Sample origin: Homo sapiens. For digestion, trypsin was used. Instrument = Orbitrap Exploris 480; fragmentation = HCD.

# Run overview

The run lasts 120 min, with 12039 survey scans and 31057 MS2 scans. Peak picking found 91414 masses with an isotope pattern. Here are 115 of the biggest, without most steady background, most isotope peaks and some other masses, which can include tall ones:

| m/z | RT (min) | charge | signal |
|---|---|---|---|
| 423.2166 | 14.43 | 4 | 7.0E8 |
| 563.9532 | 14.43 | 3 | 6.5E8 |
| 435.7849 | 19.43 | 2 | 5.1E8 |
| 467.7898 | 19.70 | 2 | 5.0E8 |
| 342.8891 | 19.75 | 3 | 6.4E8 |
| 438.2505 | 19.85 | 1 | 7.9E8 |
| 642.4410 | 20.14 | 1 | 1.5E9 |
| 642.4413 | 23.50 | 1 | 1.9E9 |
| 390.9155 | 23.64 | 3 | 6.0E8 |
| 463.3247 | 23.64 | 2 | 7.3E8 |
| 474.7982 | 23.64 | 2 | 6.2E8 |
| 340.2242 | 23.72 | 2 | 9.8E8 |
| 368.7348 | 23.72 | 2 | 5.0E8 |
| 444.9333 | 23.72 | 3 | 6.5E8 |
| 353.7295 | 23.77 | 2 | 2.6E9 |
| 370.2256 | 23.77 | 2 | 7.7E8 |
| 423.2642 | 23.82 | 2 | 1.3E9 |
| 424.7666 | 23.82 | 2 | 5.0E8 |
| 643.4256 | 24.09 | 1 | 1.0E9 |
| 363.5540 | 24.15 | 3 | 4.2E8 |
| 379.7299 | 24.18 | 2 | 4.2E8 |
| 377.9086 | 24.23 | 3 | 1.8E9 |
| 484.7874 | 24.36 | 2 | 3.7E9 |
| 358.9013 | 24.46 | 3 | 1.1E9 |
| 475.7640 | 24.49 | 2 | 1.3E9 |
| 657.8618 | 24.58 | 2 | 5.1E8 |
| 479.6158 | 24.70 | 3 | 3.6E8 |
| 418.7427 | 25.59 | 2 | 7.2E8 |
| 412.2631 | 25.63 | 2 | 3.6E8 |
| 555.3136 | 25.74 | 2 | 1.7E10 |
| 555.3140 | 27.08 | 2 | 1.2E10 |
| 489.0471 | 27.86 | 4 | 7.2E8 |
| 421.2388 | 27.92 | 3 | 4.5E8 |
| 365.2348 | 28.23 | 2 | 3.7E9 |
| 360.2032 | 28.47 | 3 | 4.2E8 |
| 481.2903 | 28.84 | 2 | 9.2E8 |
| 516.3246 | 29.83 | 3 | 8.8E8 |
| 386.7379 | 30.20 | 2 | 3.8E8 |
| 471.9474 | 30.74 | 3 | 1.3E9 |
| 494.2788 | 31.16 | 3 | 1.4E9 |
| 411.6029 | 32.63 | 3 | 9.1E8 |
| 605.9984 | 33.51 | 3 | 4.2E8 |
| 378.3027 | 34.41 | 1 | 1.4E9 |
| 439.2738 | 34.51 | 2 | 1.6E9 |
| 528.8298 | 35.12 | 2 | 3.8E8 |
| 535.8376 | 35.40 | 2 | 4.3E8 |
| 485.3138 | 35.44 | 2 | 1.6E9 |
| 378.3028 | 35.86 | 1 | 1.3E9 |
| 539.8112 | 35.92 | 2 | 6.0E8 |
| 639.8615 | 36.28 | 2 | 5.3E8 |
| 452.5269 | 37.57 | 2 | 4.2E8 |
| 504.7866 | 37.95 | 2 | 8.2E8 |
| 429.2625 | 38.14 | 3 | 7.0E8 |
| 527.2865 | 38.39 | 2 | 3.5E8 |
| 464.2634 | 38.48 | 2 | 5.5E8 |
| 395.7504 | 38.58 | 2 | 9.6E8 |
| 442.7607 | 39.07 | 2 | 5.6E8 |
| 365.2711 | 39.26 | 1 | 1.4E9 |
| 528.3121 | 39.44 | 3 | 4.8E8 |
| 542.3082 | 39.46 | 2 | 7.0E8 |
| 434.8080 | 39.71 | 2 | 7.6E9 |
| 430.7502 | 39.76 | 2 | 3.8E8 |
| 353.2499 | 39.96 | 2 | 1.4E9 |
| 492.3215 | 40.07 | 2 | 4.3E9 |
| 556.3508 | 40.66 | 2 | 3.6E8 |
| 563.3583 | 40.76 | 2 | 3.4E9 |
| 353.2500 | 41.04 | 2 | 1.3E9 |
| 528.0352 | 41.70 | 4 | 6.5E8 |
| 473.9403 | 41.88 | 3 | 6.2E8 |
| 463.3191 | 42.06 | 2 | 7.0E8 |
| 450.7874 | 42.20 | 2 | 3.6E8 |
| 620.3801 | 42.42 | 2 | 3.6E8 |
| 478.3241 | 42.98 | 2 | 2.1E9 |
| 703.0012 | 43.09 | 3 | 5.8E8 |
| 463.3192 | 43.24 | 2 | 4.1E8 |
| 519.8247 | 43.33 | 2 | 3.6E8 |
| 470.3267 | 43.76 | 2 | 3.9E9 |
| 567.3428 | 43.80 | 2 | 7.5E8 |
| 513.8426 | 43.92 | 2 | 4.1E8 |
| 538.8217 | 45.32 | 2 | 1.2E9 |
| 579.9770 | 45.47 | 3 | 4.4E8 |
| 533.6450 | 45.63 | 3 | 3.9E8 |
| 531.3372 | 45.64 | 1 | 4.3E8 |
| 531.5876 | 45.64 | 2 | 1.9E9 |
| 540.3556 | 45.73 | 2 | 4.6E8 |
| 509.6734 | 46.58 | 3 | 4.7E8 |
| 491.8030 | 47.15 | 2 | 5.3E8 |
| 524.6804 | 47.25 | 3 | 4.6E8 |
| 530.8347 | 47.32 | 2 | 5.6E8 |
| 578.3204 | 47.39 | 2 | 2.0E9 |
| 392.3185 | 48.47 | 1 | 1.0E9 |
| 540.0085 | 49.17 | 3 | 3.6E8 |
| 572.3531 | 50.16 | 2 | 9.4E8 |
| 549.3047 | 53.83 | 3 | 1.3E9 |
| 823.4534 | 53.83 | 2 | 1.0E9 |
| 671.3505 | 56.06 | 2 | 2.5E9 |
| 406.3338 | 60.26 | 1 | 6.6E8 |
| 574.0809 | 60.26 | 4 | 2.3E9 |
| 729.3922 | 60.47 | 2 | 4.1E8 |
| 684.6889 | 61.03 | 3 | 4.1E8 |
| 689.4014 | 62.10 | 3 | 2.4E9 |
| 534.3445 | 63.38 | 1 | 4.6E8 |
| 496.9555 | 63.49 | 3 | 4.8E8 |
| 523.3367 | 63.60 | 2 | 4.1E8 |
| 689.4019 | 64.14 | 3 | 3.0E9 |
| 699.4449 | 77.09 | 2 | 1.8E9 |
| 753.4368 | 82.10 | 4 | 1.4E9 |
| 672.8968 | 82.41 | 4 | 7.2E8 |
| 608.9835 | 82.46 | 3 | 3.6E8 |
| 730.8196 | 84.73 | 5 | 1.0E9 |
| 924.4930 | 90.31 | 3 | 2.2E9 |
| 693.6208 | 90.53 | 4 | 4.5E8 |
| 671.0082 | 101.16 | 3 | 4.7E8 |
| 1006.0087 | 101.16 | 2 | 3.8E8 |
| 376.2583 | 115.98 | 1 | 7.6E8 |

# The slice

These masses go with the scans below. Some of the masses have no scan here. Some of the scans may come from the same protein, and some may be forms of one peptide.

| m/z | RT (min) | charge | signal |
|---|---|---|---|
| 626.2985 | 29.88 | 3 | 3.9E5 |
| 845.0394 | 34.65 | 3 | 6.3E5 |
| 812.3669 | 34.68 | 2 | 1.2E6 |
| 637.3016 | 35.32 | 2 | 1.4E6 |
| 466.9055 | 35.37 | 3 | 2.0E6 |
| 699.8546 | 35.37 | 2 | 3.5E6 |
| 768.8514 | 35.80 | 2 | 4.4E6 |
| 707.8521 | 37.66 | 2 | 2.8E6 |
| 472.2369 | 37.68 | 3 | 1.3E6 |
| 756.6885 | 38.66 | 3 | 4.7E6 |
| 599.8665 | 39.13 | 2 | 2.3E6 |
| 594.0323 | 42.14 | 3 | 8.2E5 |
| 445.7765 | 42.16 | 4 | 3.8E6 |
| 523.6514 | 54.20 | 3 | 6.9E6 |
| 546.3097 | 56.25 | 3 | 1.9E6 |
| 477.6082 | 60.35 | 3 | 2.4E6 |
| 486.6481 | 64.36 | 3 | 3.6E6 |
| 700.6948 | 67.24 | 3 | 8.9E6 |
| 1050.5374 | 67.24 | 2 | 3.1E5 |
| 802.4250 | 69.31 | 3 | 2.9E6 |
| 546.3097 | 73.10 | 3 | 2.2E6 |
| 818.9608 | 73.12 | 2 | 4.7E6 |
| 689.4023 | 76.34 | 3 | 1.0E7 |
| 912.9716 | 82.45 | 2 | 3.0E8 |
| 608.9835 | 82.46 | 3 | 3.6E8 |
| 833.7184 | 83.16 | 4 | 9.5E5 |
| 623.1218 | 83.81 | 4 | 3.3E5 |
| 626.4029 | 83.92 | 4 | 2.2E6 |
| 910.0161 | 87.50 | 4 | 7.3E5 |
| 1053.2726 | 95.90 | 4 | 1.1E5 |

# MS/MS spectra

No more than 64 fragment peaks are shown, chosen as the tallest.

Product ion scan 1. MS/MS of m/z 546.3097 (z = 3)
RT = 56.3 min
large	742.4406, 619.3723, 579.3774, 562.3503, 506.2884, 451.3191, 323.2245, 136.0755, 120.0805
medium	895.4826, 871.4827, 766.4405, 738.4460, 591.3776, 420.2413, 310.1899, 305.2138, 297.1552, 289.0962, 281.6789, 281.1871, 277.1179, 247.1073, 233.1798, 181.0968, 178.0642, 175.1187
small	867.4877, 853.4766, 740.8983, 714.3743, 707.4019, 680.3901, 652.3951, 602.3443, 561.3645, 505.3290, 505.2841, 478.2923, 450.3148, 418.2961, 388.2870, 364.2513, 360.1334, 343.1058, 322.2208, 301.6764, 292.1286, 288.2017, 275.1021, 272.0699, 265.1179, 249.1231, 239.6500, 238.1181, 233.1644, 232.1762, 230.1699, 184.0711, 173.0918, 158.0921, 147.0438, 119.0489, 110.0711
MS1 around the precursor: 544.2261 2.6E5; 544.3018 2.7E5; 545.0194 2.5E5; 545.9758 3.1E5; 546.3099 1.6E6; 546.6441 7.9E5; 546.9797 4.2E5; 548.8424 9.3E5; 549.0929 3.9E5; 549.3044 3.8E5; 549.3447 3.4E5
Candidate: (tmtpro)-NSLFEYQK(tmtpro) (0.99)
Source protein: Fibrinogen alpha chain (FGA, P02671)
Ions assigned: [(120.08, "imm(F)"), (136.08, "imm(Y)"), (249.12, "internal FE-28"), (277.12, "internal FE"), (281.68, "y2-17^2+"), (292.13, "internal YQ"), (305.21, "intact tag"), (451.32, "y1"), (478.29, "a2"), (506.29, "b2"), (561.36, "y2-18"), (562.35, "y2-17"), (579.38, "y2"), (591.38, "a3"), (602.34, "b3-17"), (619.37, "b3"), (738.45, "a4"), (742.44, "y3"), (766.44, "b4"), (853.48, "y4-18"), (867.49, "a5"), (871.48, "y4"), (895.48, "b5")]

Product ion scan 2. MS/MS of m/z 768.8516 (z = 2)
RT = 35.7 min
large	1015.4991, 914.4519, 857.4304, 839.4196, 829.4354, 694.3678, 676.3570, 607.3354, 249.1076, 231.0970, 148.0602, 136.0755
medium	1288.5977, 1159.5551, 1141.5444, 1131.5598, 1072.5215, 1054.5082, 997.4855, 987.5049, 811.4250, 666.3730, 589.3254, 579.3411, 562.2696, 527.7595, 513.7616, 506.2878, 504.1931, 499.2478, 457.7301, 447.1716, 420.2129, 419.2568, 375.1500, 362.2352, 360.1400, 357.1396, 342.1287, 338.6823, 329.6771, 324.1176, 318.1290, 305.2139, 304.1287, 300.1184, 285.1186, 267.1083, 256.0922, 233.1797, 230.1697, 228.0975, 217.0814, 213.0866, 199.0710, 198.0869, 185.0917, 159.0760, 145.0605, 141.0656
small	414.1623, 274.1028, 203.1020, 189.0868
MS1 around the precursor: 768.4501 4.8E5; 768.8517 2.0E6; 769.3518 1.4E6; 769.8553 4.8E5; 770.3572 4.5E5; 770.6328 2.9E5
Candidate: (tmtpro)-GGSTSYGTGSETE (0.99)
Source protein: Fibrinogen alpha chain (FGA, P02671)
Ions assigned: [(136.08, "imm(Y)"), (141.07, "internal GT-18"), (145.06, "internal GS"), (148.06, "y1"), (159.08, "internal GT"), (189.09, "internal ST"), (199.07, "internal SE-18"), (217.08, "internal SE"), (231.10, "y2-18"), (249.11, "y2"), (256.09, "internal GSE-18"), (274.10, "internal GSE"), (300.12, "internal SET-18"), (305.21, "intact tag"), (318.13, "internal SET"), (360.14, "y3-18"), (362.24, "b1"), (375.15, "internal TGSE"), (419.26, "b2"), (447.17, "y4-18"), (504.19, "y5-18"), (506.29, "b3"), (579.34, "a4"), (589.33, "b4-18"), (607.34, "b4"), (666.37, "a5"), (676.36, "b5-18"), (694.37, "b5"), (829.44, "a6"), (839.42, "b6-18"), (857.43, "b6"), (914.45, "b7"), (987.50, "a8"), (997.49, "b8-18"), (1015.50, "b8"), (1054.51, "b9-18"), (1072.52, "b9"), (1131.56, "a10"), (1141.54, "b10-18"), (1159.56, "b10"), (1288.60, "b11")]

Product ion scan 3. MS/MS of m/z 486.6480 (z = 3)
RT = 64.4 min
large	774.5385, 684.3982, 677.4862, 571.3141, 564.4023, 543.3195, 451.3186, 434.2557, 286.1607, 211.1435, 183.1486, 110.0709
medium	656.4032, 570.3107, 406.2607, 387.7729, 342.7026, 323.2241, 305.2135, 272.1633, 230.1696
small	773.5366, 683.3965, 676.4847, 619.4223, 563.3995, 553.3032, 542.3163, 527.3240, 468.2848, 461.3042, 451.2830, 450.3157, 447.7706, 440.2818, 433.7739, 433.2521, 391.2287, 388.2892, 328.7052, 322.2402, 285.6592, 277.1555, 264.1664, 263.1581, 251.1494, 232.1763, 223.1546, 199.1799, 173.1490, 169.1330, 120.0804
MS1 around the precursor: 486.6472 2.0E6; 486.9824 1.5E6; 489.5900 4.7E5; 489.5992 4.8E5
Candidate: (tmtpro)-Q(deam)HLPLIK(tmtpro) (0.99)
Source protein: Fibrinogen alpha chain (FGA, P02671)
Ions assigned: [(110.07, "imm(H)"), (183.15, "internal LP-28"), (211.14, "internal LP"), (223.15, "internal HL-28"), (251.15, "internal HL"), (277.16, "b2-18^2+"), (286.16, "b2^2+"), (305.21, "intact tag"), (342.70, "b3^2+"), (387.77, "y4^2+"), (391.23, "b4^2+"), (406.26, "a1"), (434.26, "b1"), (447.77, "b5^2+"), (451.32, "y1"), (543.32, "a2"), (553.30, "b2-18"), (564.40, "y2"), (571.31, "b2"), (656.40, "a3"), (677.49, "y3"), (684.40, "b3"), (774.54, "y4")]

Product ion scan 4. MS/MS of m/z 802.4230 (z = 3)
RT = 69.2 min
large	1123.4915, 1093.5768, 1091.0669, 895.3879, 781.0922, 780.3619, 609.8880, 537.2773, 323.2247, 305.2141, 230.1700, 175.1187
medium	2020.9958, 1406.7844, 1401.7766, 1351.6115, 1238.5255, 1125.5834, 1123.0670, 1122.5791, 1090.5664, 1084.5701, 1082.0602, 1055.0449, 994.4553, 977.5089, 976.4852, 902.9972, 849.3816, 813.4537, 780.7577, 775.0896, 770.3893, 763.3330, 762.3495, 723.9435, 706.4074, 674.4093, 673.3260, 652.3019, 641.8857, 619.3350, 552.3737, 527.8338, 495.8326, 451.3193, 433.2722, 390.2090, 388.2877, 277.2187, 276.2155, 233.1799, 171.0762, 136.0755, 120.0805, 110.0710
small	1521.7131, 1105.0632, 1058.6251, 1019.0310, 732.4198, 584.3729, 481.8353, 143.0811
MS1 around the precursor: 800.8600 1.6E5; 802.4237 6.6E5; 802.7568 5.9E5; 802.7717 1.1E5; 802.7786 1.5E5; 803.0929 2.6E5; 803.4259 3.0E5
Candidate: (tmtpro)-M(ox)K(tmtpro)GLIDEVN(deam)QDFTNR (0.99)
Source protein: Fibrinogen alpha chain (FGA, P02671)
Ions assigned: [(120.08, "imm(F)"), (175.12, "y1"), (305.21, "intact tag"), (390.21, "y3"), (527.83, "b4^2+"), (537.28, "y4"), (584.37, "b5^2+"), (641.89, "b6^2+"), (652.30, "y5"), (706.41, "b7^2+"), (762.35, "y6-18"), (763.33, "y6-17"), (780.36, "y6"), (781.09, "precursor-64^3+"), (813.45, "b9^2+"), (895.39, "y7"), (977.51, "y14^2+"), (994.46, "y8"), (1123.49, "y9"), (1238.53, "y10"), (1351.61, "y11"), (1521.71, "y13")]

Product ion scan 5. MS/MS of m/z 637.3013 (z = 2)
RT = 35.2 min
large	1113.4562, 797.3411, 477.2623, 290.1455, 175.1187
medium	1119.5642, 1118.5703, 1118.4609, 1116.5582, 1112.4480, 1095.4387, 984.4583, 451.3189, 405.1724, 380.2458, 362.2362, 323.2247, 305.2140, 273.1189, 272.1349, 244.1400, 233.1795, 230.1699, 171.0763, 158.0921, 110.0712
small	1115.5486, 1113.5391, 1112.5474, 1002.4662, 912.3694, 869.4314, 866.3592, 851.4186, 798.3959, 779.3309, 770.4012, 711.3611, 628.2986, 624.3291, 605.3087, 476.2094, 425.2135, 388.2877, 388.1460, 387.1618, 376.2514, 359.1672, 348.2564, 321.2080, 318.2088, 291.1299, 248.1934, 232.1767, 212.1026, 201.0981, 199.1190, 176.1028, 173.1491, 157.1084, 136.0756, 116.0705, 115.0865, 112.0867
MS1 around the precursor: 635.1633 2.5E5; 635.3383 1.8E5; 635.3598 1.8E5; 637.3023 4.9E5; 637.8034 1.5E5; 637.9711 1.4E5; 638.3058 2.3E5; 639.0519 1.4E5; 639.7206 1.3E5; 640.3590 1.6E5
Candidate: (tmtpro)-GDFSSAN(deam)N(deam)R (0.99)
Source protein: Fibrinogen alpha chain (FGA, P02671)
Ions assigned: [(112.09, "imm(R-17)"), (157.11, "y1-18"), (158.09, "y1-17"), (175.12, "y1"), (272.13, "y2-18"), (273.12, "y2-17"), (290.15, "y2"), (305.21, "intact tag"), (362.24, "b1"), (387.16, "y3-18"), (388.15, "y3-17"), (405.17, "y3"), (476.21, "y4"), (477.26, "b2"), (624.33, "b3"), (628.30, "precursor-18^2+"), (711.36, "b4"), (770.40, "a5"), (779.33, "y7-18"), (797.34, "y7"), (798.40, "b5"), (851.42, "b6-18"), (869.43, "b6"), (912.37, "y8"), (984.46, "b7")]

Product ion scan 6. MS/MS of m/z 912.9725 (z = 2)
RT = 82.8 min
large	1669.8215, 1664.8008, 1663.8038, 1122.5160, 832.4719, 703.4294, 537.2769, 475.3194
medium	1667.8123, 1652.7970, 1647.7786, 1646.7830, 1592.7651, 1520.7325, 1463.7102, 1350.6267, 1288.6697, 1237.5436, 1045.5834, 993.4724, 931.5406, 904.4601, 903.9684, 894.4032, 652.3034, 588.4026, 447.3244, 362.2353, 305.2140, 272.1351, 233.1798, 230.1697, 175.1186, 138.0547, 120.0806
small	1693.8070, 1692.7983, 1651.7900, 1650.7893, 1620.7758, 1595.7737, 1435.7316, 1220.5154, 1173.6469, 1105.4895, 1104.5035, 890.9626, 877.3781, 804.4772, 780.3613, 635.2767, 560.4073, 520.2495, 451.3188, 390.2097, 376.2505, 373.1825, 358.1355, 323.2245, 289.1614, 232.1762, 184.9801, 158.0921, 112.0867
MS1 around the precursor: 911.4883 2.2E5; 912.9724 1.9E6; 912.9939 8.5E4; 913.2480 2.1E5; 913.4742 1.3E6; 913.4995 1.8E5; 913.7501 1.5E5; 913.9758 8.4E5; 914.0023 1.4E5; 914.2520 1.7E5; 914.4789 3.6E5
Relative to scan 4, this peptide measures about 580.32 Da lighter. The peaks in common include scan 4's y1, y3, y4, y5 and y6.
Candidate: (tmtpro)-GLIDEVNQDFTNR (0.99)
Source protein: Fibrinogen alpha chain (FGA, P02671)
Ions assigned: [(112.09, "imm(R-17)"), (120.08, "imm(F)"), (158.09, "y1-17"), (175.12, "y1"), (272.14, "y2-17"), (289.16, "y2"), (305.21, "intact tag"), (358.14, "internal NQD"), (362.24, "b1"), (373.18, "y3-17"), (390.21, "y3"), (447.32, "a2"), (475.32, "b2"), (520.25, "y4-17"), (537.28, "y4"), (560.41, "a3"), (588.40, "b3"), (635.28, "y5-17"), (652.30, "y5"), (703.43, "b4"), (780.36, "y6"), (804.48, "a5"), (832.47, "b5"), (877.38, "y7-17"), (894.40, "y7"), (903.97, "precursor-18^2+"), (904.46, "precursor-17^2+"), (931.54, "b6"), (993.47, "y8"), (1045.58, "b7"), (1104.50, "y9-18"), (1105.49, "y9-17"), (1122.52, "y9"), (1173.65, "b8"), (1220.52, "y10-17"), (1237.54, "y10"), (1288.67, "b9"), (1350.63, "y11"), (1435.73, "b10"), (1463.71, "y12")]

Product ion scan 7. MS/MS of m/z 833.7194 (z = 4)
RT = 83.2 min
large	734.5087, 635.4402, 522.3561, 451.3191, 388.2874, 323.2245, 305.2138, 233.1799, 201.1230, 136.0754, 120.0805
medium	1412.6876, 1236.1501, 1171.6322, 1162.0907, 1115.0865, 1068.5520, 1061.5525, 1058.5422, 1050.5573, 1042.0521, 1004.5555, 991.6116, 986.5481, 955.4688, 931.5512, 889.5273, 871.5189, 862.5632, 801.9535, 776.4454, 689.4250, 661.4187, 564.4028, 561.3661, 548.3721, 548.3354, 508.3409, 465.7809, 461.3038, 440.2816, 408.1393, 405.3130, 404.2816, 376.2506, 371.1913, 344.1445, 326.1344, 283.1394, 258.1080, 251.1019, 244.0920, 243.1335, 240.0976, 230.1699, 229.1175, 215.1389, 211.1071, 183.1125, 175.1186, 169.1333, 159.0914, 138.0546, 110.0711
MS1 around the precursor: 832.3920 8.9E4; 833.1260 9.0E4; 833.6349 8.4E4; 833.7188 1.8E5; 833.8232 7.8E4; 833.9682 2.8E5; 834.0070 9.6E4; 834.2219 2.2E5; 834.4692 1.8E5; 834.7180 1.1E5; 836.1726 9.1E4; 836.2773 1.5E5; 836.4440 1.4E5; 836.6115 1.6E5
Candidate: EVDLK(tmtpro)DYEDQQK(tmtpro)QLEQVIAK(tmtpro) (0.99)
Source protein: Fibrinogen alpha chain (FGA, P02671)
Ions assigned: [(136.08, "imm(Y)"), (201.12, "a2"), (211.11, "b2-18"), (215.14, "internal LE-28"), (229.12, "b2"), (240.10, "internal EQ-18"), (243.13, "internal LE"), (244.09, "internal DQ"), (258.11, "internal EQ"), (305.21, "intact tag"), (326.13, "b3-18"), (344.14, "b3"), (371.19, "internal QLE"), (408.14, "internal DYE"), (451.32, "y1"), (522.36, "y2"), (548.34, "internal K(tmtpro)D"), (561.37, "internal QK(tmtpro)"), (635.44, "y3"), (661.42, "internal DLK(tmtpro)"), (689.43, "internal QQK(tmtpro)"), (734.51, "y4"), (776.45, "internal DLK(tmtpro)D"), (862.56, "y5"), (871.52, "b5-18"), (889.53, "b5"), (986.55, "b6-18"), (991.61, "y6"), (1004.56, "b6"), (1042.05, "b12-17^2+"), (1050.56, "b12^2+")]

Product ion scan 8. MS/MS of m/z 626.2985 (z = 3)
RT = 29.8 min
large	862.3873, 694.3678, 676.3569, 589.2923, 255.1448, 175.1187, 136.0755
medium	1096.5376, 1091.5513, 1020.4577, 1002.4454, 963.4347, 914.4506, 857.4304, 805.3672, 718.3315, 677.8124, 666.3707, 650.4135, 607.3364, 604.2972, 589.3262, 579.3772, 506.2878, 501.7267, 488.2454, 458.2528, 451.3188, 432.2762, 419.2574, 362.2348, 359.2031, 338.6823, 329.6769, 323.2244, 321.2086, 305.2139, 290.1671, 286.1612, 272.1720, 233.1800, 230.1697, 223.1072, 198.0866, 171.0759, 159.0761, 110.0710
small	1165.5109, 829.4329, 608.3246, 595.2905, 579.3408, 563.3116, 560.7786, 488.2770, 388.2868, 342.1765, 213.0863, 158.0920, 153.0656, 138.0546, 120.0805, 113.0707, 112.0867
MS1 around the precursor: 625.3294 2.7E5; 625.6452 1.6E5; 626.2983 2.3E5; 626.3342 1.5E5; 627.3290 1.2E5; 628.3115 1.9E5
Relative to scan 2, the neutral mass is about 340.19 Da heavier. Recurring here: scan 2's b1, b2, b3, b4, b5, b6 and b7. Shifted by that mass: scan 2's y1 to 488.25 (y4 here), y2 to 589.29 (y5 here).
Candidate: (tmtpro)-GGSTSYGTGSETESPR (0.99)
Source protein: Fibrinogen alpha chain (FGA, P02671)
Ions assigned: [(112.09, "imm(R-17)"), (136.08, "imm(Y)"), (158.09, "y1-17"), (159.08, "internal GT"), (175.12, "y1"), (255.14, "y2-17"), (272.17, "y2"), (305.21, "intact tag"), (342.18, "y3-17"), (359.20, "y3"), (362.23, "b1"), (419.26, "b2"), (488.25, "y4"), (488.28, "b3-18"), (501.73, "y10-18^2+"), (506.29, "b3"), (579.34, "a4"), (589.29, "y5"), (589.33, "b4-18"), (607.34, "b4"), (666.37, "a5"), (676.36, "b5-18"), (694.37, "b5"), (718.33, "y6"), (805.37, "y7"), (829.43, "a6"), (857.43, "b6"), (862.39, "y8"), (914.45, "b7"), (963.43, "y9"), (1002.45, "y10-18"), (1020.46, "y10"), (1165.51, "y11-18")]

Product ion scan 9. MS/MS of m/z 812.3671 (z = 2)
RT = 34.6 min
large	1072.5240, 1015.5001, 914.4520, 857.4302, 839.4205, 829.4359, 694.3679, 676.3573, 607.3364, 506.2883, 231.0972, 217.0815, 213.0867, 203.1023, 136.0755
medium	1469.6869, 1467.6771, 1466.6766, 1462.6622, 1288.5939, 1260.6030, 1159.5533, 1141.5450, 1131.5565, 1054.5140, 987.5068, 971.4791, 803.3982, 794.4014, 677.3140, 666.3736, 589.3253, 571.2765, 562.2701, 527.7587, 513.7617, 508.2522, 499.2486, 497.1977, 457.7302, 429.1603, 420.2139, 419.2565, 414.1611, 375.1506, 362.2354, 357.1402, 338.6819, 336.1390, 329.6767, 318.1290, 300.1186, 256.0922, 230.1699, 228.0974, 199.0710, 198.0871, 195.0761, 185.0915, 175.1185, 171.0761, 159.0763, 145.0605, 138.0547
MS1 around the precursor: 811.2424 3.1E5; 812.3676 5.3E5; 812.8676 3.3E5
Relative to scan 2, the neutral mass is about 87.03 Da heavier. Shared peaks include that scan's b4, b5, b6, b7, b8, b9, b10 and b11. Moved by the same mass: scan 2's y2 to 336.14 (y3 here).
Candidate: (tmtpro)-GGSTSYGTGSETES (0.99)
Source protein: Fibrinogen alpha chain (FGA, P02671)
Ions assigned: [(136.08, "imm(Y)"), (145.06, "internal GS"), (159.08, "internal GT"), (203.10, "internal ET-28"), (213.09, "internal ET-18"), (217.08, "y2-18"), (231.10, "internal ET"), (318.13, "y3-18"), (336.14, "y3"), (362.24, "b1"), (375.15, "internal TGSE"), (419.26, "b2"), (506.29, "b3"), (589.33, "b4-18"), (607.34, "b4"), (666.37, "a5"), (676.36, "b5-18"), (694.37, "b5"), (829.44, "a6"), (839.42, "b6-18"), (857.43, "b6"), (914.45, "b7"), (987.51, "a8"), (1015.50, "b8"), (1054.51, "b9-18"), (1072.52, "b9"), (1131.56, "a10"), (1141.55, "b10-18"), (1159.55, "b10"), (1260.60, "a11"), (1288.59, "b11")]

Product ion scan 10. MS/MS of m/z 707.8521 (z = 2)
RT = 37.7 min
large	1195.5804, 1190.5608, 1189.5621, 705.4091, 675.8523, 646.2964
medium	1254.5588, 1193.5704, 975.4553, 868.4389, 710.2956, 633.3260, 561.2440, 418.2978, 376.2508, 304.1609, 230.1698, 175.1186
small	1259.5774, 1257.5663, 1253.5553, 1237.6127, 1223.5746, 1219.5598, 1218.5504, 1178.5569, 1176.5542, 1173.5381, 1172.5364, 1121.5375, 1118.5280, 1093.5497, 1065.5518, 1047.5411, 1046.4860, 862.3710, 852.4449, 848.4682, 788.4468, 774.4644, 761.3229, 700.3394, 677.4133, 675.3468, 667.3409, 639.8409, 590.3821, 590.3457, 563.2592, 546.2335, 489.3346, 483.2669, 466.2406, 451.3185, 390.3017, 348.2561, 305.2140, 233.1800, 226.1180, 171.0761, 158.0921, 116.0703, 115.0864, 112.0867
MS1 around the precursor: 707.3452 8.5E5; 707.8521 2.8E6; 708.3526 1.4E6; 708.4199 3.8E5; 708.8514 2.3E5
Candidate: (tmtpro)-ALTDM(diox)PQM(ox)R (0.90)
Source protein: Fibrinogen alpha chain (FGA, P02671)
Ions assigned: [(112.09, "imm(R-17)"), (158.09, "y1-17"), (175.12, "y1"), (305.21, "intact tag"), (348.26, "a1"), (376.25, "b1"), (483.27, "y4-64"), (489.33, "b2"), (590.38, "b3"), (646.30, "y5-64"), (675.85, "precursor-64^2+"), (677.41, "a4"), (705.41, "b4"), (710.30, "y5"), (761.32, "y6-64"), (862.37, "y7-64"), (868.44, "b5"), (975.46, "y8-64"), (1065.55, "a7"), (1093.55, "b7")]

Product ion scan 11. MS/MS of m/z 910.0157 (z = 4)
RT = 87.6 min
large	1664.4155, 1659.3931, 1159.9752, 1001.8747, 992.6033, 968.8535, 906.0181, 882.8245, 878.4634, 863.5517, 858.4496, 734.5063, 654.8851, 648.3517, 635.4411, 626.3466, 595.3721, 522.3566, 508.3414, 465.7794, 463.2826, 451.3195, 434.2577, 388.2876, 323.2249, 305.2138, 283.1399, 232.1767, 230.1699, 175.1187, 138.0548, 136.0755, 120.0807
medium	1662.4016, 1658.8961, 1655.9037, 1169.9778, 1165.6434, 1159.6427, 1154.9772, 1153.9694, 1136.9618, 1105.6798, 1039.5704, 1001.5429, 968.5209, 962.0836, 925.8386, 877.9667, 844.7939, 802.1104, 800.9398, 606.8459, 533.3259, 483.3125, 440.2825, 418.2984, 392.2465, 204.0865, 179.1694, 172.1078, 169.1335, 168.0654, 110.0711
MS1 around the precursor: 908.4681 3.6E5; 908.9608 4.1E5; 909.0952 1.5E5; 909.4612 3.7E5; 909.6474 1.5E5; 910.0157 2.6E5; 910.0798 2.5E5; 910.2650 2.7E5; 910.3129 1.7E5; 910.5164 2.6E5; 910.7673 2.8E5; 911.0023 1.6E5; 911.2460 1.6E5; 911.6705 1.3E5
Against scan 7, the neutral mass is about 305.19 Da heavier. Shared peaks include scan 7's y1, y2, y3 and y4.
Candidate: (tmtpro)-EVDLK(tmtpro)DYEDQQK(tmtpro)QLEQ(deam)VIAK(tmtpro) (0.99)
Source protein: Fibrinogen alpha chain (FGA, P02671)
Ions assigned: [(136.08, "imm(Y)"), (305.21, "intact tag"), (434.26, "b1"), (451.32, "y1"), (522.36, "y2"), (533.33, "b2"), (635.44, "y3"), (648.35, "b3"), (654.89, "b6^2+"), (734.51, "y4"), (800.94, "b8^2+"), (802.11, "b12^3+"), (844.79, "b13^3+"), (858.45, "b9^2+"), (863.55, "y5"), (968.52, "b16^3+"), (968.85, "b16^3+ isotope"), (992.60, "y6"), (1001.54, "b17^3+"), (1001.87, "b17^3+ isotope"), (1105.68, "y7")]

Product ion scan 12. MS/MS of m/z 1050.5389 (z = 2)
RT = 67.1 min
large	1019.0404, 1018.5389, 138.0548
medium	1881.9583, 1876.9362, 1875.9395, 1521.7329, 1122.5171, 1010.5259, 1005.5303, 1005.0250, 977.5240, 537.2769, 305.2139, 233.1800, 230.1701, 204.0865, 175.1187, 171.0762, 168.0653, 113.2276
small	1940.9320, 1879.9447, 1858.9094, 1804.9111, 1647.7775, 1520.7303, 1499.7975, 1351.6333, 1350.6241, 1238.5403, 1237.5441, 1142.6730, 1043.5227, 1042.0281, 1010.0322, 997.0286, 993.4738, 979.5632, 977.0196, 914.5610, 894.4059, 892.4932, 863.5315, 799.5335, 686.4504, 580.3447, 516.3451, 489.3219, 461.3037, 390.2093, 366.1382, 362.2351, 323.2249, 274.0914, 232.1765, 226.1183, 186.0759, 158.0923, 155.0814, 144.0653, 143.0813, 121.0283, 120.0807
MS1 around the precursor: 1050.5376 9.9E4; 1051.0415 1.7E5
Compared with scan 4, the neutral mass is about 305.18 Da lighter. Recurring here: scan 4's y1, y3 and y4.
Candidate: M(ox)K(tmtpro)GLIDEVNQDFTNR (0.99)
Source protein: Fibrinogen alpha chain (FGA, P02671)
Ions assigned: [(120.08, "imm(F)"), (158.09, "y1-17"), (175.12, "y1"), (305.21, "intact tag"), (390.21, "y3"), (516.35, "b2-64"), (537.28, "y4"), (580.34, "b2"), (686.45, "b4-64"), (799.53, "b5-64"), (863.53, "b5"), (894.41, "y7"), (914.56, "b6-64"), (977.02, "y14^2+"), (993.47, "y8"), (1018.54, "precursor-64^2+"), (1042.03, "precursor-17^2+"), (1122.52, "y9"), (1142.67, "b8-64"), (1237.54, "y10"), (1238.54, "y10 isotope"), (1350.62, "y11"), (1351.63, "y11 isotope"), (1499.80, "b11-64"), (1520.73, "y13")]

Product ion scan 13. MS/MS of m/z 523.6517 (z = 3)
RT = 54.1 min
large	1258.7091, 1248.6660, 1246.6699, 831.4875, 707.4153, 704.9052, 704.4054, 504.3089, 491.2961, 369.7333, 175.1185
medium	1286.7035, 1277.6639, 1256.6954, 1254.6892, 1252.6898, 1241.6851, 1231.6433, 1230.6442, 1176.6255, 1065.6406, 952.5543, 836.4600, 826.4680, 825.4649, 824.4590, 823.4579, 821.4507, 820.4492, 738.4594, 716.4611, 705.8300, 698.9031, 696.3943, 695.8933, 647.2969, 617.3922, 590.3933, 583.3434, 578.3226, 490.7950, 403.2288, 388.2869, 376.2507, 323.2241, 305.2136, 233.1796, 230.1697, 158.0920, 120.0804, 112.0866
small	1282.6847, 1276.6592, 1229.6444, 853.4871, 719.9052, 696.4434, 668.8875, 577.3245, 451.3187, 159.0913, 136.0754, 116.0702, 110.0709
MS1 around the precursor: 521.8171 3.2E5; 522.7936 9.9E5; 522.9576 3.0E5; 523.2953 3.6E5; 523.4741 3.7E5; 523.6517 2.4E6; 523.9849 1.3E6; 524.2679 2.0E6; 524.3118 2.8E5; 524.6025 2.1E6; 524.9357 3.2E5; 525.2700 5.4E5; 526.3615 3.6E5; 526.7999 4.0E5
Candidate: (tmtpro)-AQLVDMK(tmtpro)R (0.99)
Source protein: Fibrinogen alpha chain (FGA, P02671)
Ions assigned: [(112.09, "imm(R-17)"), (158.09, "y1-17"), (175.12, "y1"), (305.21, "intact tag"), (369.73, "y3^2+"), (376.25, "b1"), (504.31, "b2"), (590.39, "y2-17"), (617.39, "b3"), (716.46, "b4"), (738.46, "y3"), (831.49, "b5"), (836.46, "y4-17"), (853.49, "y4"), (952.55, "y5"), (1065.64, "y6")]

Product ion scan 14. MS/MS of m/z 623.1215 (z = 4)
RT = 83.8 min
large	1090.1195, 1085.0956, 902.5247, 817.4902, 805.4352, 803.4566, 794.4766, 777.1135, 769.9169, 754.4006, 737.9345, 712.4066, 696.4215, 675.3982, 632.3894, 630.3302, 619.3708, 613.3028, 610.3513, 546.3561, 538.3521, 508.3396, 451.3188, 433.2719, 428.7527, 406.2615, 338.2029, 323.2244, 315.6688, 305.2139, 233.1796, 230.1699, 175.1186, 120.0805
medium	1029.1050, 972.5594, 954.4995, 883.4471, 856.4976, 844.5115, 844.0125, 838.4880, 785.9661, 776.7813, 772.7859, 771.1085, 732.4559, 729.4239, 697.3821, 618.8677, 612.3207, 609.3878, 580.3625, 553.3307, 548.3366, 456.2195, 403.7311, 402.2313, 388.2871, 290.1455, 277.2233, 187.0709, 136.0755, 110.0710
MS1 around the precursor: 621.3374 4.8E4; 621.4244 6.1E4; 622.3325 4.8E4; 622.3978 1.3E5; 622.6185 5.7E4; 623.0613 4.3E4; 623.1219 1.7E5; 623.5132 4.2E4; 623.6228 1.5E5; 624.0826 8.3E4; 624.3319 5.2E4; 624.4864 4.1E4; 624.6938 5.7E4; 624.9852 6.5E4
Candidate: (tmtpro)-QLEQVIAK(tmtpro)DLLPSRDR (0.99)
Source protein: Fibrinogen alpha chain (FGA, P02671)
Ions assigned: [(175.12, "y1"), (290.15, "y2"), (305.21, "intact tag"), (315.67, "y5^2+"), (428.75, "y7^2+"), (433.27, "b1"), (456.22, "internal PSRD"), (546.36, "b2"), (548.34, "internal K(tmtpro)D"), (612.32, "y5-18"), (613.30, "y5-17"), (618.87, "precursor-17^4+"), (619.37, "internal AK(tmtpro)D"), (630.33, "y5"), (675.40, "b3"), (729.42, "y10-17^2+"), (732.46, "internal IAK(tmtpro)D"), (737.93, "y10^2+"), (785.97, "y11-17^2+"), (794.48, "y11^2+"), (803.46, "b4"), (817.49, "b9^2+"), (838.49, "y7-18"), (844.01, "y12^2+"), (844.51, "y12^2+ isotope"), (856.50, "y7"), (902.52, "b5"), (954.50, "y8-17"), (972.56, "y14^2+"), (1029.11, "y15^2+")]

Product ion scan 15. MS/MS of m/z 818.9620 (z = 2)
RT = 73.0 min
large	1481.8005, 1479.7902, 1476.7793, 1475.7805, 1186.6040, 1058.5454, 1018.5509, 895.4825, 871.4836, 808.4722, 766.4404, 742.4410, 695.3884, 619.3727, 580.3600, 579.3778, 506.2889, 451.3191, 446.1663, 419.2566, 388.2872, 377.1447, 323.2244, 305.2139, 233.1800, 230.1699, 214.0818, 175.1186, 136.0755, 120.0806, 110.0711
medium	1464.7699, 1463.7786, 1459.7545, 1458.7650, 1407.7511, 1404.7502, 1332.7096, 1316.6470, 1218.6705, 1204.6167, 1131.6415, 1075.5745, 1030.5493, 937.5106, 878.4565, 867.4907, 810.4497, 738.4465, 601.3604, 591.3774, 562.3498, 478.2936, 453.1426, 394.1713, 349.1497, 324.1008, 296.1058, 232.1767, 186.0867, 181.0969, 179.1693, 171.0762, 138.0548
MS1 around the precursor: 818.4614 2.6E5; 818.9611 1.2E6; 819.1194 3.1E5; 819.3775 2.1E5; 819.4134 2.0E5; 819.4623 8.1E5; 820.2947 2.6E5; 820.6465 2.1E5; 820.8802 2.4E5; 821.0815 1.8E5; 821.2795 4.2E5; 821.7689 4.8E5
The same neutral mass as scan 1, at another charge, but 17 min later. The peaks in common include scan 1's b2, b3, b4, b5, y1, y2, y3 and y4.
Candidate: (tmtpro)-NSLFEYQK(tmtpro) (0.99)
Source protein: Fibrinogen alpha chain (FGA, P02671)
Ions assigned: [(120.08, "imm(F)"), (136.08, "imm(Y)"), (305.21, "intact tag"), (419.26, "b1"), (451.32, "y1"), (478.29, "a2"), (506.29, "b2"), (562.35, "y2-17"), (579.38, "y2"), (591.38, "a3"), (601.36, "b3-18"), (619.37, "b3"), (738.45, "a4"), (742.44, "y3"), (766.44, "b4"), (810.45, "precursor-17^2+"), (867.49, "a5"), (871.48, "y4"), (878.46, "b5-17"), (895.48, "b5"), (1018.55, "y5"), (1030.55, "a6"), (1058.55, "b6"), (1131.64, "y6"), (1186.60, "b7"), (1218.67, "y7")]

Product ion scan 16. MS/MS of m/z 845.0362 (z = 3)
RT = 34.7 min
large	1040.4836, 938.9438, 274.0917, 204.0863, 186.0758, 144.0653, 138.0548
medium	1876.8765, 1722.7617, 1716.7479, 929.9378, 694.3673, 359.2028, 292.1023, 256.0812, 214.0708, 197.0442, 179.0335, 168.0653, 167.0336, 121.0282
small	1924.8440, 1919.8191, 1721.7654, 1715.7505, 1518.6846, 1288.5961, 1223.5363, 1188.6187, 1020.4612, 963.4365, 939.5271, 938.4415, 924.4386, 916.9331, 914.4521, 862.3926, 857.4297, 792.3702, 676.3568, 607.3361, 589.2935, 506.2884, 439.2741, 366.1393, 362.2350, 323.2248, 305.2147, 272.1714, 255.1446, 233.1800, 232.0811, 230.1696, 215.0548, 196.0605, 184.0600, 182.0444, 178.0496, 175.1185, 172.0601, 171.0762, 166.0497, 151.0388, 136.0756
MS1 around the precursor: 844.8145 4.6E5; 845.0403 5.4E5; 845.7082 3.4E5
Candidate: (tmtpro)-GGSTSYGTGSETESPR with O-linked sugar of composition HexNAc1Hex1NeuAc1 (+656.228 Da); the site is not settled (0.90)
Source protein: Fibrinogen alpha chain (FGA, P02671)
Ions assigned: [(136.08, "imm(Y)"), (138.05, "HexNAc fragment"), (144.07, "HexNAc fragment"), (168.07, "HexNAc-2H2O"), (175.12, "y1"), (186.08, "HexNAc-H2O"), (204.09, "HexNAc"), (255.14, "y2-17"), (272.17, "y2"), (274.09, "NeuAc-H2O"), (292.10, "NeuAc"), (305.21, "intact tag"), (359.20, "y3"), (362.24, "b1"), (366.14, "HexHexNAc"), (506.29, "b3"), (589.29, "y5"), (607.34, "b4"), (676.36, "b5-18"), (694.37, "b5"), (857.43, "b6"), (862.39, "y8"), (914.45, "b7"), (938.94, "Y0^2+"), (963.44, "y9"), (1020.46, "y10"), (1040.48, "Y1^2+"), (1288.60, "b11"), (1518.68, "b13"), (1876.88, "Y0")]

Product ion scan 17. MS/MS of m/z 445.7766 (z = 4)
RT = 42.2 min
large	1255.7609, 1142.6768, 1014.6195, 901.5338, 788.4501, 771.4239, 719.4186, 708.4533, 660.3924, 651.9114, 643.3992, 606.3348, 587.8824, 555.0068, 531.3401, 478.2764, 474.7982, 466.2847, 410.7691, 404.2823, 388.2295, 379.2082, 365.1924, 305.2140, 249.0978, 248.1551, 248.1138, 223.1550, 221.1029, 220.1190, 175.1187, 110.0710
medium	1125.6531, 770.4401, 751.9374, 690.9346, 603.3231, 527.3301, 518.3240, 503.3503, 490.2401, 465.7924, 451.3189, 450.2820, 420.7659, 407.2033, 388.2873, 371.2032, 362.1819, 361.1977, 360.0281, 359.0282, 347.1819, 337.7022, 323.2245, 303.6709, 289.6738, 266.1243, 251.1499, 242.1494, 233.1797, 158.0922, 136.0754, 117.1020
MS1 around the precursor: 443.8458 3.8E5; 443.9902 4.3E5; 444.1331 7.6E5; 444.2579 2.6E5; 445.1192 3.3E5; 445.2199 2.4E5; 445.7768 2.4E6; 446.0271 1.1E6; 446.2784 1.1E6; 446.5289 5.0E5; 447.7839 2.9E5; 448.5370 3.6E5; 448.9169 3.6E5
Candidate: VQHIQLLQK(tmtpro)NVR (0.99)
Source protein: Fibrinogen alpha chain (FGA, P02671)
Ions assigned: [(110.07, "imm(H)"), (158.09, "y1-17"), (175.12, "y1"), (223.16, "internal HI-28"), (242.15, "internal IQ"), (251.15, "internal HI"), (266.12, "internal QH"), (303.67, "b5^2+"), (305.21, "intact tag"), (347.18, "b3-18"), (365.19, "b3"), (371.20, "y3-17"), (379.21, "internal QHI"), (388.23, "y3"), (410.77, "y4^2+"), (450.28, "a4"), (466.28, "y5-17^2+"), (474.80, "y5^2+"), (478.28, "b4"), (518.32, "y10^3+"), (531.34, "y6^2+"), (587.88, "y7^2+"), (606.33, "b5"), (643.40, "y8-17^2+"), (651.91, "y8^2+"), (708.45, "y9^2+"), (719.42, "b6")]

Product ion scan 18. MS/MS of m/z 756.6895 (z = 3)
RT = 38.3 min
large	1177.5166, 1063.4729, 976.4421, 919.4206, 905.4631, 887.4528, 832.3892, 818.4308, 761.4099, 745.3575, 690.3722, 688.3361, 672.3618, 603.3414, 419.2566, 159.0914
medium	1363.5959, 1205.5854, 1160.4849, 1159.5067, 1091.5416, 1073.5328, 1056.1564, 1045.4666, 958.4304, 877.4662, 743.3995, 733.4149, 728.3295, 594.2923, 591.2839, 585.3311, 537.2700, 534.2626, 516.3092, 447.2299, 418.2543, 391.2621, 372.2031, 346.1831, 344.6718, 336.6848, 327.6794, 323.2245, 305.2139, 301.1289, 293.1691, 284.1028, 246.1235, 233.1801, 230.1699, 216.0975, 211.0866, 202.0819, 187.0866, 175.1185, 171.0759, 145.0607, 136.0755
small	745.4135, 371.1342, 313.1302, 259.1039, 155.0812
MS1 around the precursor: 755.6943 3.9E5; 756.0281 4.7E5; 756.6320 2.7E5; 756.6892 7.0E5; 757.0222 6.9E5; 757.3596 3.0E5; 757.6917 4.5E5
Candidate: (tmtpro)-NPSSAGSWNSGSSGPGSTGNR (0.99)
Source protein: Fibrinogen alpha chain (FGA, P02671)
Ions assigned: [(145.06, "internal GS"), (155.08, "internal GP"), (159.09, "imm(W)"), (175.12, "y1"), (202.08, "internal NS"), (216.10, "internal SAG"), (259.10, "internal NSG"), (301.13, "internal WN"), (305.21, "intact tag"), (344.67, "y7^2+"), (346.18, "y3"), (391.26, "a1"), (419.26, "b1"), (447.23, "y4"), (516.31, "b2"), (534.26, "y5"), (585.33, "b3-18"), (591.28, "y6"), (603.34, "b3"), (672.36, "b4-18"), (688.34, "y7"), (690.37, "b4"), (728.33, "y8-17"), (733.41, "a5"), (743.40, "b5-18"), (745.36, "y8"), (761.41, "b5"), (818.43, "b6"), (832.39, "y9"), (877.47, "a7"), (887.45, "b7-18"), (905.46, "b7"), (919.42, "y10"), (958.43, "y11-18"), (976.44, "y11"), (1045.47, "y12-18"), (1063.47, "y12"), (1073.53, "b8-18"), (1091.54, "b8"), (1159.51, "y13-18"), (1160.48, "y13-17"), (1177.52, "y13"), (1205.59, "b9"), (1363.60, "y14")]

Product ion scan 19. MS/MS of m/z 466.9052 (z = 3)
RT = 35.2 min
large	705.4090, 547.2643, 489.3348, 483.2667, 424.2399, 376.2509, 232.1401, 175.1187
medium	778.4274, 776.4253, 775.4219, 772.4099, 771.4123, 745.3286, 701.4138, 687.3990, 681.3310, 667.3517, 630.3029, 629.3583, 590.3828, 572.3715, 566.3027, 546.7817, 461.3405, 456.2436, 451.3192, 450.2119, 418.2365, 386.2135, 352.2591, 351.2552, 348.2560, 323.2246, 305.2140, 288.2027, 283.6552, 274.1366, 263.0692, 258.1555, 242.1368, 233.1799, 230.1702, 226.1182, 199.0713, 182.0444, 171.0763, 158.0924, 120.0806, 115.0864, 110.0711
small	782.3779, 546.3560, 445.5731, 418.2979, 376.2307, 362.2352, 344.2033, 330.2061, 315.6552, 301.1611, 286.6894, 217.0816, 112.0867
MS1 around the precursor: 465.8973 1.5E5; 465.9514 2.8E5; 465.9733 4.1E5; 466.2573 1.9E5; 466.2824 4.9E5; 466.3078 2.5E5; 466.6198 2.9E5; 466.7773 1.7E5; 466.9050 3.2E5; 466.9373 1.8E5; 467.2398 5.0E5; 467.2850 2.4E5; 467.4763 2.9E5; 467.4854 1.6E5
Against scan 10, this peptide measures about 16.00 Da lighter. Recurring here: scan 10's b1, b2, b3, b4 and y1.
Candidate: (tmtpro)-ALTDM(ox)PQM(ox)R (0.99)
Source protein: Fibrinogen alpha chain (FGA, P02671)
Ions assigned: [(112.09, "imm(R-17)"), (158.09, "y1-17"), (175.12, "y1"), (242.14, "y4-64^2+"), (258.16, "y2-64"), (274.14, "y4^2+"), (305.21, "intact tag"), (348.26, "a1"), (376.25, "b1"), (386.21, "y3-64"), (445.57, "precursor-64^3+"), (450.21, "y3"), (461.34, "a2"), (483.27, "y4-64"), (489.33, "b2"), (547.26, "y4"), (572.37, "b3-18"), (590.38, "b3"), (630.30, "y5-64"), (687.40, "b4-18"), (705.41, "b4"), (745.33, "y6-64")]

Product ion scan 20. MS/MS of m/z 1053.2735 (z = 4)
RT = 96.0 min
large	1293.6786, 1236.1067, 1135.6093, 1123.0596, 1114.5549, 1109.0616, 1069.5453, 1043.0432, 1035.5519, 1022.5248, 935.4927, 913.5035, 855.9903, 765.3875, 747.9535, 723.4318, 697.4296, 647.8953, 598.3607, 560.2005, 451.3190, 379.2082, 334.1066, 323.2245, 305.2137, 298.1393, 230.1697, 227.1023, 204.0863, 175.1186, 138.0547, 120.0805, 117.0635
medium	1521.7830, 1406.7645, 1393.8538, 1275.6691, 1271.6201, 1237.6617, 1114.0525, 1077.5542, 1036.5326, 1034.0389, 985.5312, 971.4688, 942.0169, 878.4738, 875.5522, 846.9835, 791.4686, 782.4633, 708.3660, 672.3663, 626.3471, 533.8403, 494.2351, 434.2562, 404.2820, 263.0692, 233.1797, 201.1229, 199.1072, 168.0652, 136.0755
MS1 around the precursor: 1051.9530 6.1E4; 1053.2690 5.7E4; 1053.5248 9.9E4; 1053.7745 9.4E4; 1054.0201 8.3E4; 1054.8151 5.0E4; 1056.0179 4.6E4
Candidate: (tmtpro)-EVTK(tmtpro)EVVTSEDGSDC(cam)PEAM(ox)DLGTLSGIGTLDGFR (0.99)
Source protein: Fibrinogen alpha chain (FGA, P02671)
Ions assigned: [(120.08, "imm(F)"), (175.12, "y1"), (199.11, "internal PE-28"), (201.12, "internal VT"), (227.10, "internal PE"), (263.07, "internal M(ox)D"), (298.14, "internal PEA"), (305.21, "intact tag"), (334.11, "internal AM(ox)D"), (379.21, "y3"), (434.26, "b1"), (494.24, "y4"), (533.84, "b4^2+"), (560.20, "internal PEAM(ox)D"), (598.36, "b5^2+"), (647.90, "b6^2+"), (697.43, "b7^2+"), (708.37, "y6"), (747.95, "b8^2+"), (765.39, "y7"), (782.46, "b9-18^2+"), (791.47, "b9^2+"), (846.98, "b10-18^2+"), (855.99, "b10^2+"), (878.47, "y8"), (913.50, "b11^2+"), (935.49, "y9"), (942.02, "b12^2+"), (985.53, "b13^2+"), (1022.52, "y10"), (1034.04, "b14-18^2+"), (1043.04, "b14^2+"), (1114.05, "b15-18^2+"), (1114.55, "b15-17^2+"), (1123.06, "b15^2+"), (1135.61, "y11"), (1236.11, "b17^2+"), (1271.62, "b18^2+"), (1275.67, "y13-18"), (1293.68, "y13"), (1393.85, "b7"), (1406.76, "y14"), (1521.78, "y15")]

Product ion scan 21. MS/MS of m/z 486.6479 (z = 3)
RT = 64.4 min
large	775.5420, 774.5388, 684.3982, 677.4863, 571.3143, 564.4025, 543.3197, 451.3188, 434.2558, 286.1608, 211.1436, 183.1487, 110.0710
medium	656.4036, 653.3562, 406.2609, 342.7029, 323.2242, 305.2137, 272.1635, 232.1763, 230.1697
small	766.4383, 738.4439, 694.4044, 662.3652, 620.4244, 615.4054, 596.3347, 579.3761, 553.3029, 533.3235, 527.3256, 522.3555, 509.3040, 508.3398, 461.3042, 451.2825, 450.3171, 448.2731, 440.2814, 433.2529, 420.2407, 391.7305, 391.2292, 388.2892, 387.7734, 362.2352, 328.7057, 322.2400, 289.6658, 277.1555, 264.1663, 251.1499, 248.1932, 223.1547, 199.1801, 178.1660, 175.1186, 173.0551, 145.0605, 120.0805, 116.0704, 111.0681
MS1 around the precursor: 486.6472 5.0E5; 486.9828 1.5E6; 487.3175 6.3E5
The same precursor as scan 3 and at about the same time. Recurring here: that scan's b3, b3^2+, b4^2+, y1, y2, y3, y4 and y4^2+.
Candidate: (tmtpro)-Q(deam)HLPLIK(tmtpro) (0.99)
Source protein: Fibrinogen alpha chain (FGA, P02671)
Ions assigned: [(110.07, "imm(H)"), (183.15, "internal LP-28"), (211.14, "internal LP"), (223.15, "internal HL-28"), (251.15, "internal HL"), (277.16, "b2-18^2+"), (286.16, "b2^2+"), (305.21, "intact tag"), (342.70, "b3^2+"), (387.77, "y4^2+"), (391.23, "b4^2+"), (406.26, "a1"), (434.26, "b1"), (451.32, "y1"), (543.32, "a2"), (553.30, "b2-18"), (564.40, "y2"), (571.31, "b2"), (656.40, "a3"), (677.49, "y3"), (684.40, "b3"), (774.54, "y4")]

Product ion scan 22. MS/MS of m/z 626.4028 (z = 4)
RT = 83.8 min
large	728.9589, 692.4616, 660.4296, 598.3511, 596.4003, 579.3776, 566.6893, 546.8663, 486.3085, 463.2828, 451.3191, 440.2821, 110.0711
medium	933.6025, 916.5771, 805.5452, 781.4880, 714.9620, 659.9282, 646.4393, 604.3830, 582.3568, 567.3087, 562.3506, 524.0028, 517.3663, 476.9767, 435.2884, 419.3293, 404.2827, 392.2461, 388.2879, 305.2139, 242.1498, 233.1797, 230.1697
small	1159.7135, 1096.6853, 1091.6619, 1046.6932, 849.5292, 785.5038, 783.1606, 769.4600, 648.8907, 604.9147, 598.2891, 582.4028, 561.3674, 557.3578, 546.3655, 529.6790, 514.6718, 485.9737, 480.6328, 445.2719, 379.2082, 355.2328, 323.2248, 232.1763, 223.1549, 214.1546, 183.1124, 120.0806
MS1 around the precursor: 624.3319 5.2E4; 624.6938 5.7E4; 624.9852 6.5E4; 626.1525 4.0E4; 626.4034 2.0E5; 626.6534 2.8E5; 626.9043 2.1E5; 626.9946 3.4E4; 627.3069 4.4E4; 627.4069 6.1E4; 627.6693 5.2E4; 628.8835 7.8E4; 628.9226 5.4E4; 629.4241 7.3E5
Candidate: (tmtpro)-VIE(me)K(tmtpro)VQHIQLLQK(tmtpro) (0.90)
Source protein: Fibrinogen alpha chain (FGA, P02671)
Ions assigned: [(110.07, "imm(H)"), (214.15, "internal IQ-28"), (242.15, "internal IQ"), (305.21, "intact tag"), (355.23, "internal IQL"), (379.21, "internal QHI"), (404.28, "b1"), (451.32, "y1"), (486.31, "b7^3+"), (517.37, "b2"), (524.00, "b8^3+"), (546.87, "b4^2+"), (561.37, "y2-18"), (562.35, "y2-17"), (566.69, "b9^3+"), (579.38, "y2"), (596.40, "b5^2+"), (604.38, "b10^3+"), (660.43, "b3"), (692.46, "y3"), (728.96, "b7^2+"), (785.50, "b8^2+"), (805.55, "y4"), (849.53, "b9^2+"), (916.58, "y5-17"), (933.60, "y5"), (1046.69, "y6")]

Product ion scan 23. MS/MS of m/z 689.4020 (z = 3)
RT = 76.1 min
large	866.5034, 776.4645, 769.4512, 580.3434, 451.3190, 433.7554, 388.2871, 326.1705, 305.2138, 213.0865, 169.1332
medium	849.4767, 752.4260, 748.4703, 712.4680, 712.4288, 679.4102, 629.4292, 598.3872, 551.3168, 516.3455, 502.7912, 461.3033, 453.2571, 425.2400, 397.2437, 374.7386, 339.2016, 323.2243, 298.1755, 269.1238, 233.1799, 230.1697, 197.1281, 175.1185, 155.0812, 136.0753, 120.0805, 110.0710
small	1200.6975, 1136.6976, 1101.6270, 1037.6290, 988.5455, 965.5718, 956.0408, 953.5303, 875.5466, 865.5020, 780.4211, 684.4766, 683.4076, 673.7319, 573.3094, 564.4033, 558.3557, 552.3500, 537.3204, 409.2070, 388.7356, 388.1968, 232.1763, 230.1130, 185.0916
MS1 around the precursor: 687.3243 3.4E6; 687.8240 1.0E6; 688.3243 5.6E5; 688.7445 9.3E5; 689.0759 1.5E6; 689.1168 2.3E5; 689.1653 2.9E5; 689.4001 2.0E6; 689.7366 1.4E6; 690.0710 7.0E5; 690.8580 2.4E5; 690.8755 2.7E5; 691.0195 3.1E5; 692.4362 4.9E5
Candidate: M(ox)K(tmtpro)PVPDLVPGNFK(tmtpro) (0.99)
Source protein: Fibrinogen alpha chain (FGA, P02671)
Ions assigned: [(120.08, "imm(F)"), (155.08, "internal PG"), (169.13, "internal PV-28"), (185.09, "internal PD-28"), (197.13, "internal PV"), (213.09, "internal PD"), (269.12, "internal PGN"), (305.21, "intact tag"), (326.17, "internal PDL"), (339.20, "b3^2+"), (388.74, "b4^2+"), (409.21, "internal PVPD"), (425.24, "y5-17^2+"), (433.76, "y5^2+"), (451.32, "y1"), (516.35, "b2-64"), (551.32, "b7^2+"), (552.35, "a2"), (580.34, "b2"), (598.39, "y2"), (629.43, "internal K(tmtpro)PV"), (712.43, "y3"), (712.47, "b4-64"), (748.47, "a4"), (752.43, "y4-17"), (769.45, "y4"), (776.46, "b4"), (849.48, "y5-17"), (866.50, "y5"), (965.57, "y6"), (988.55, "b6"), (1037.63, "b7-64"), (1101.63, "b7"), (1136.70, "b8-64"), (1200.70, "b8")]

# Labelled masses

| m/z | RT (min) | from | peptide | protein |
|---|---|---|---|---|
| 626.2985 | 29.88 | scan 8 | (tmtpro)-GGSTSYGTGSETESPR | FGA |
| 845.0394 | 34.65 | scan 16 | (tmtpro)-GGSTSYGTGSETESPR plus O-linked sugar of composition HexNAc1Hex1NeuAc1 (+656.228 Da), site not determined | FGA |
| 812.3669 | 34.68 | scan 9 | (tmtpro)-GGSTSYGTGSETES | FGA |
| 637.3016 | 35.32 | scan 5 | (tmtpro)-GDFSSAN(deam)N(deam)R | FGA |
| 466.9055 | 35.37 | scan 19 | (tmtpro)-ALTDM(ox)PQM(ox)R | FGA |
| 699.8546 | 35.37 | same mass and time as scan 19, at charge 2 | (tmtpro)-ALTDM(ox)PQM(ox)R | FGA |
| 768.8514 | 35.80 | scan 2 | (tmtpro)-GGSTSYGTGSETE | FGA |
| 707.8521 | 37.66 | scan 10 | (tmtpro)-ALTDM(diox)PQM(ox)R | FGA |
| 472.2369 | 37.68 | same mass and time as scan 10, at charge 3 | (tmtpro)-ALTDM(diox)PQM(ox)R | FGA |
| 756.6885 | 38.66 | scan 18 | (tmtpro)-NPSSAGSWNSGSSGPGSTGNR | FGA |
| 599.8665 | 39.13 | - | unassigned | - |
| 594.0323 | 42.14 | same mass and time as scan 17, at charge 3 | VQHIQLLQK(tmtpro)NVR | FGA |
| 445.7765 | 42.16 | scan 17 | VQHIQLLQK(tmtpro)NVR | FGA |
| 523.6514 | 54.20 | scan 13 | (tmtpro)-AQLVDMK(tmtpro)R | FGA |
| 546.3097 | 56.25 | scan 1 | (tmtpro)-NSLFEYQK(tmtpro) | FGA |
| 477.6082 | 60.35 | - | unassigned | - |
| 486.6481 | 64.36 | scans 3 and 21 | (tmtpro)-Q(deam)HLPLIK(tmtpro) | FGA |
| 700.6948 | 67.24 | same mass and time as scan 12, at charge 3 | M(ox)K(tmtpro)GLIDEVNQDFTNR | FGA |
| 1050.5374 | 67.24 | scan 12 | M(ox)K(tmtpro)GLIDEVNQDFTNR | FGA |
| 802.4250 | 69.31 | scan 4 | (tmtpro)-M(ox)K(tmtpro)GLIDEVN(deam)QDFTNR | FGA |
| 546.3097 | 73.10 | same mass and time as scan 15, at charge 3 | (tmtpro)-NSLFEYQK(tmtpro) | FGA |
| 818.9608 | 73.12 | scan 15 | (tmtpro)-NSLFEYQK(tmtpro) | FGA |
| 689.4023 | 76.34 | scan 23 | M(ox)K(tmtpro)PVPDLVPGNFK(tmtpro) | FGA |
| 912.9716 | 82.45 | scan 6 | (tmtpro)-GLIDEVNQDFTNR | FGA |
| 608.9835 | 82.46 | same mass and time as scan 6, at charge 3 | (tmtpro)-GLIDEVNQDFTNR | FGA |
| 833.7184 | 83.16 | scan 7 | EVDLK(tmtpro)DYEDQQK(tmtpro)QLEQVIAK(tmtpro) | FGA |
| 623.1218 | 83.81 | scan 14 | (tmtpro)-QLEQVIAK(tmtpro)DLLPSRDR | FGA |
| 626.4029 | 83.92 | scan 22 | (tmtpro)-VIE(me)K(tmtpro)VQHIQLLQK(tmtpro) | FGA |
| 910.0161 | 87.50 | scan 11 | (tmtpro)-EVDLK(tmtpro)DYEDQQK(tmtpro)QLEQ(deam)VIAK(tmtpro) | FGA |
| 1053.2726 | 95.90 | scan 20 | (tmtpro)-EVTK(tmtpro)EVVTSEDGSDC(cam)PEAM(ox)DLGTLSGIGTLDGFR | FGA |

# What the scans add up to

- Scans 1, 2, 3, 4, 5, 6, 7, 8, 9, 10, 11, 12, 13, 14, 15, 16, 17, 18, 19, 20, 21, 22 and 23: 17 peptides of Fibrinogen alpha chain (FGA, P02671). These scans cover residues 70-84, 90-97, 115-123, 145-168, 191-238, 250-258, 272-308 and 477-510 of its 866 residues.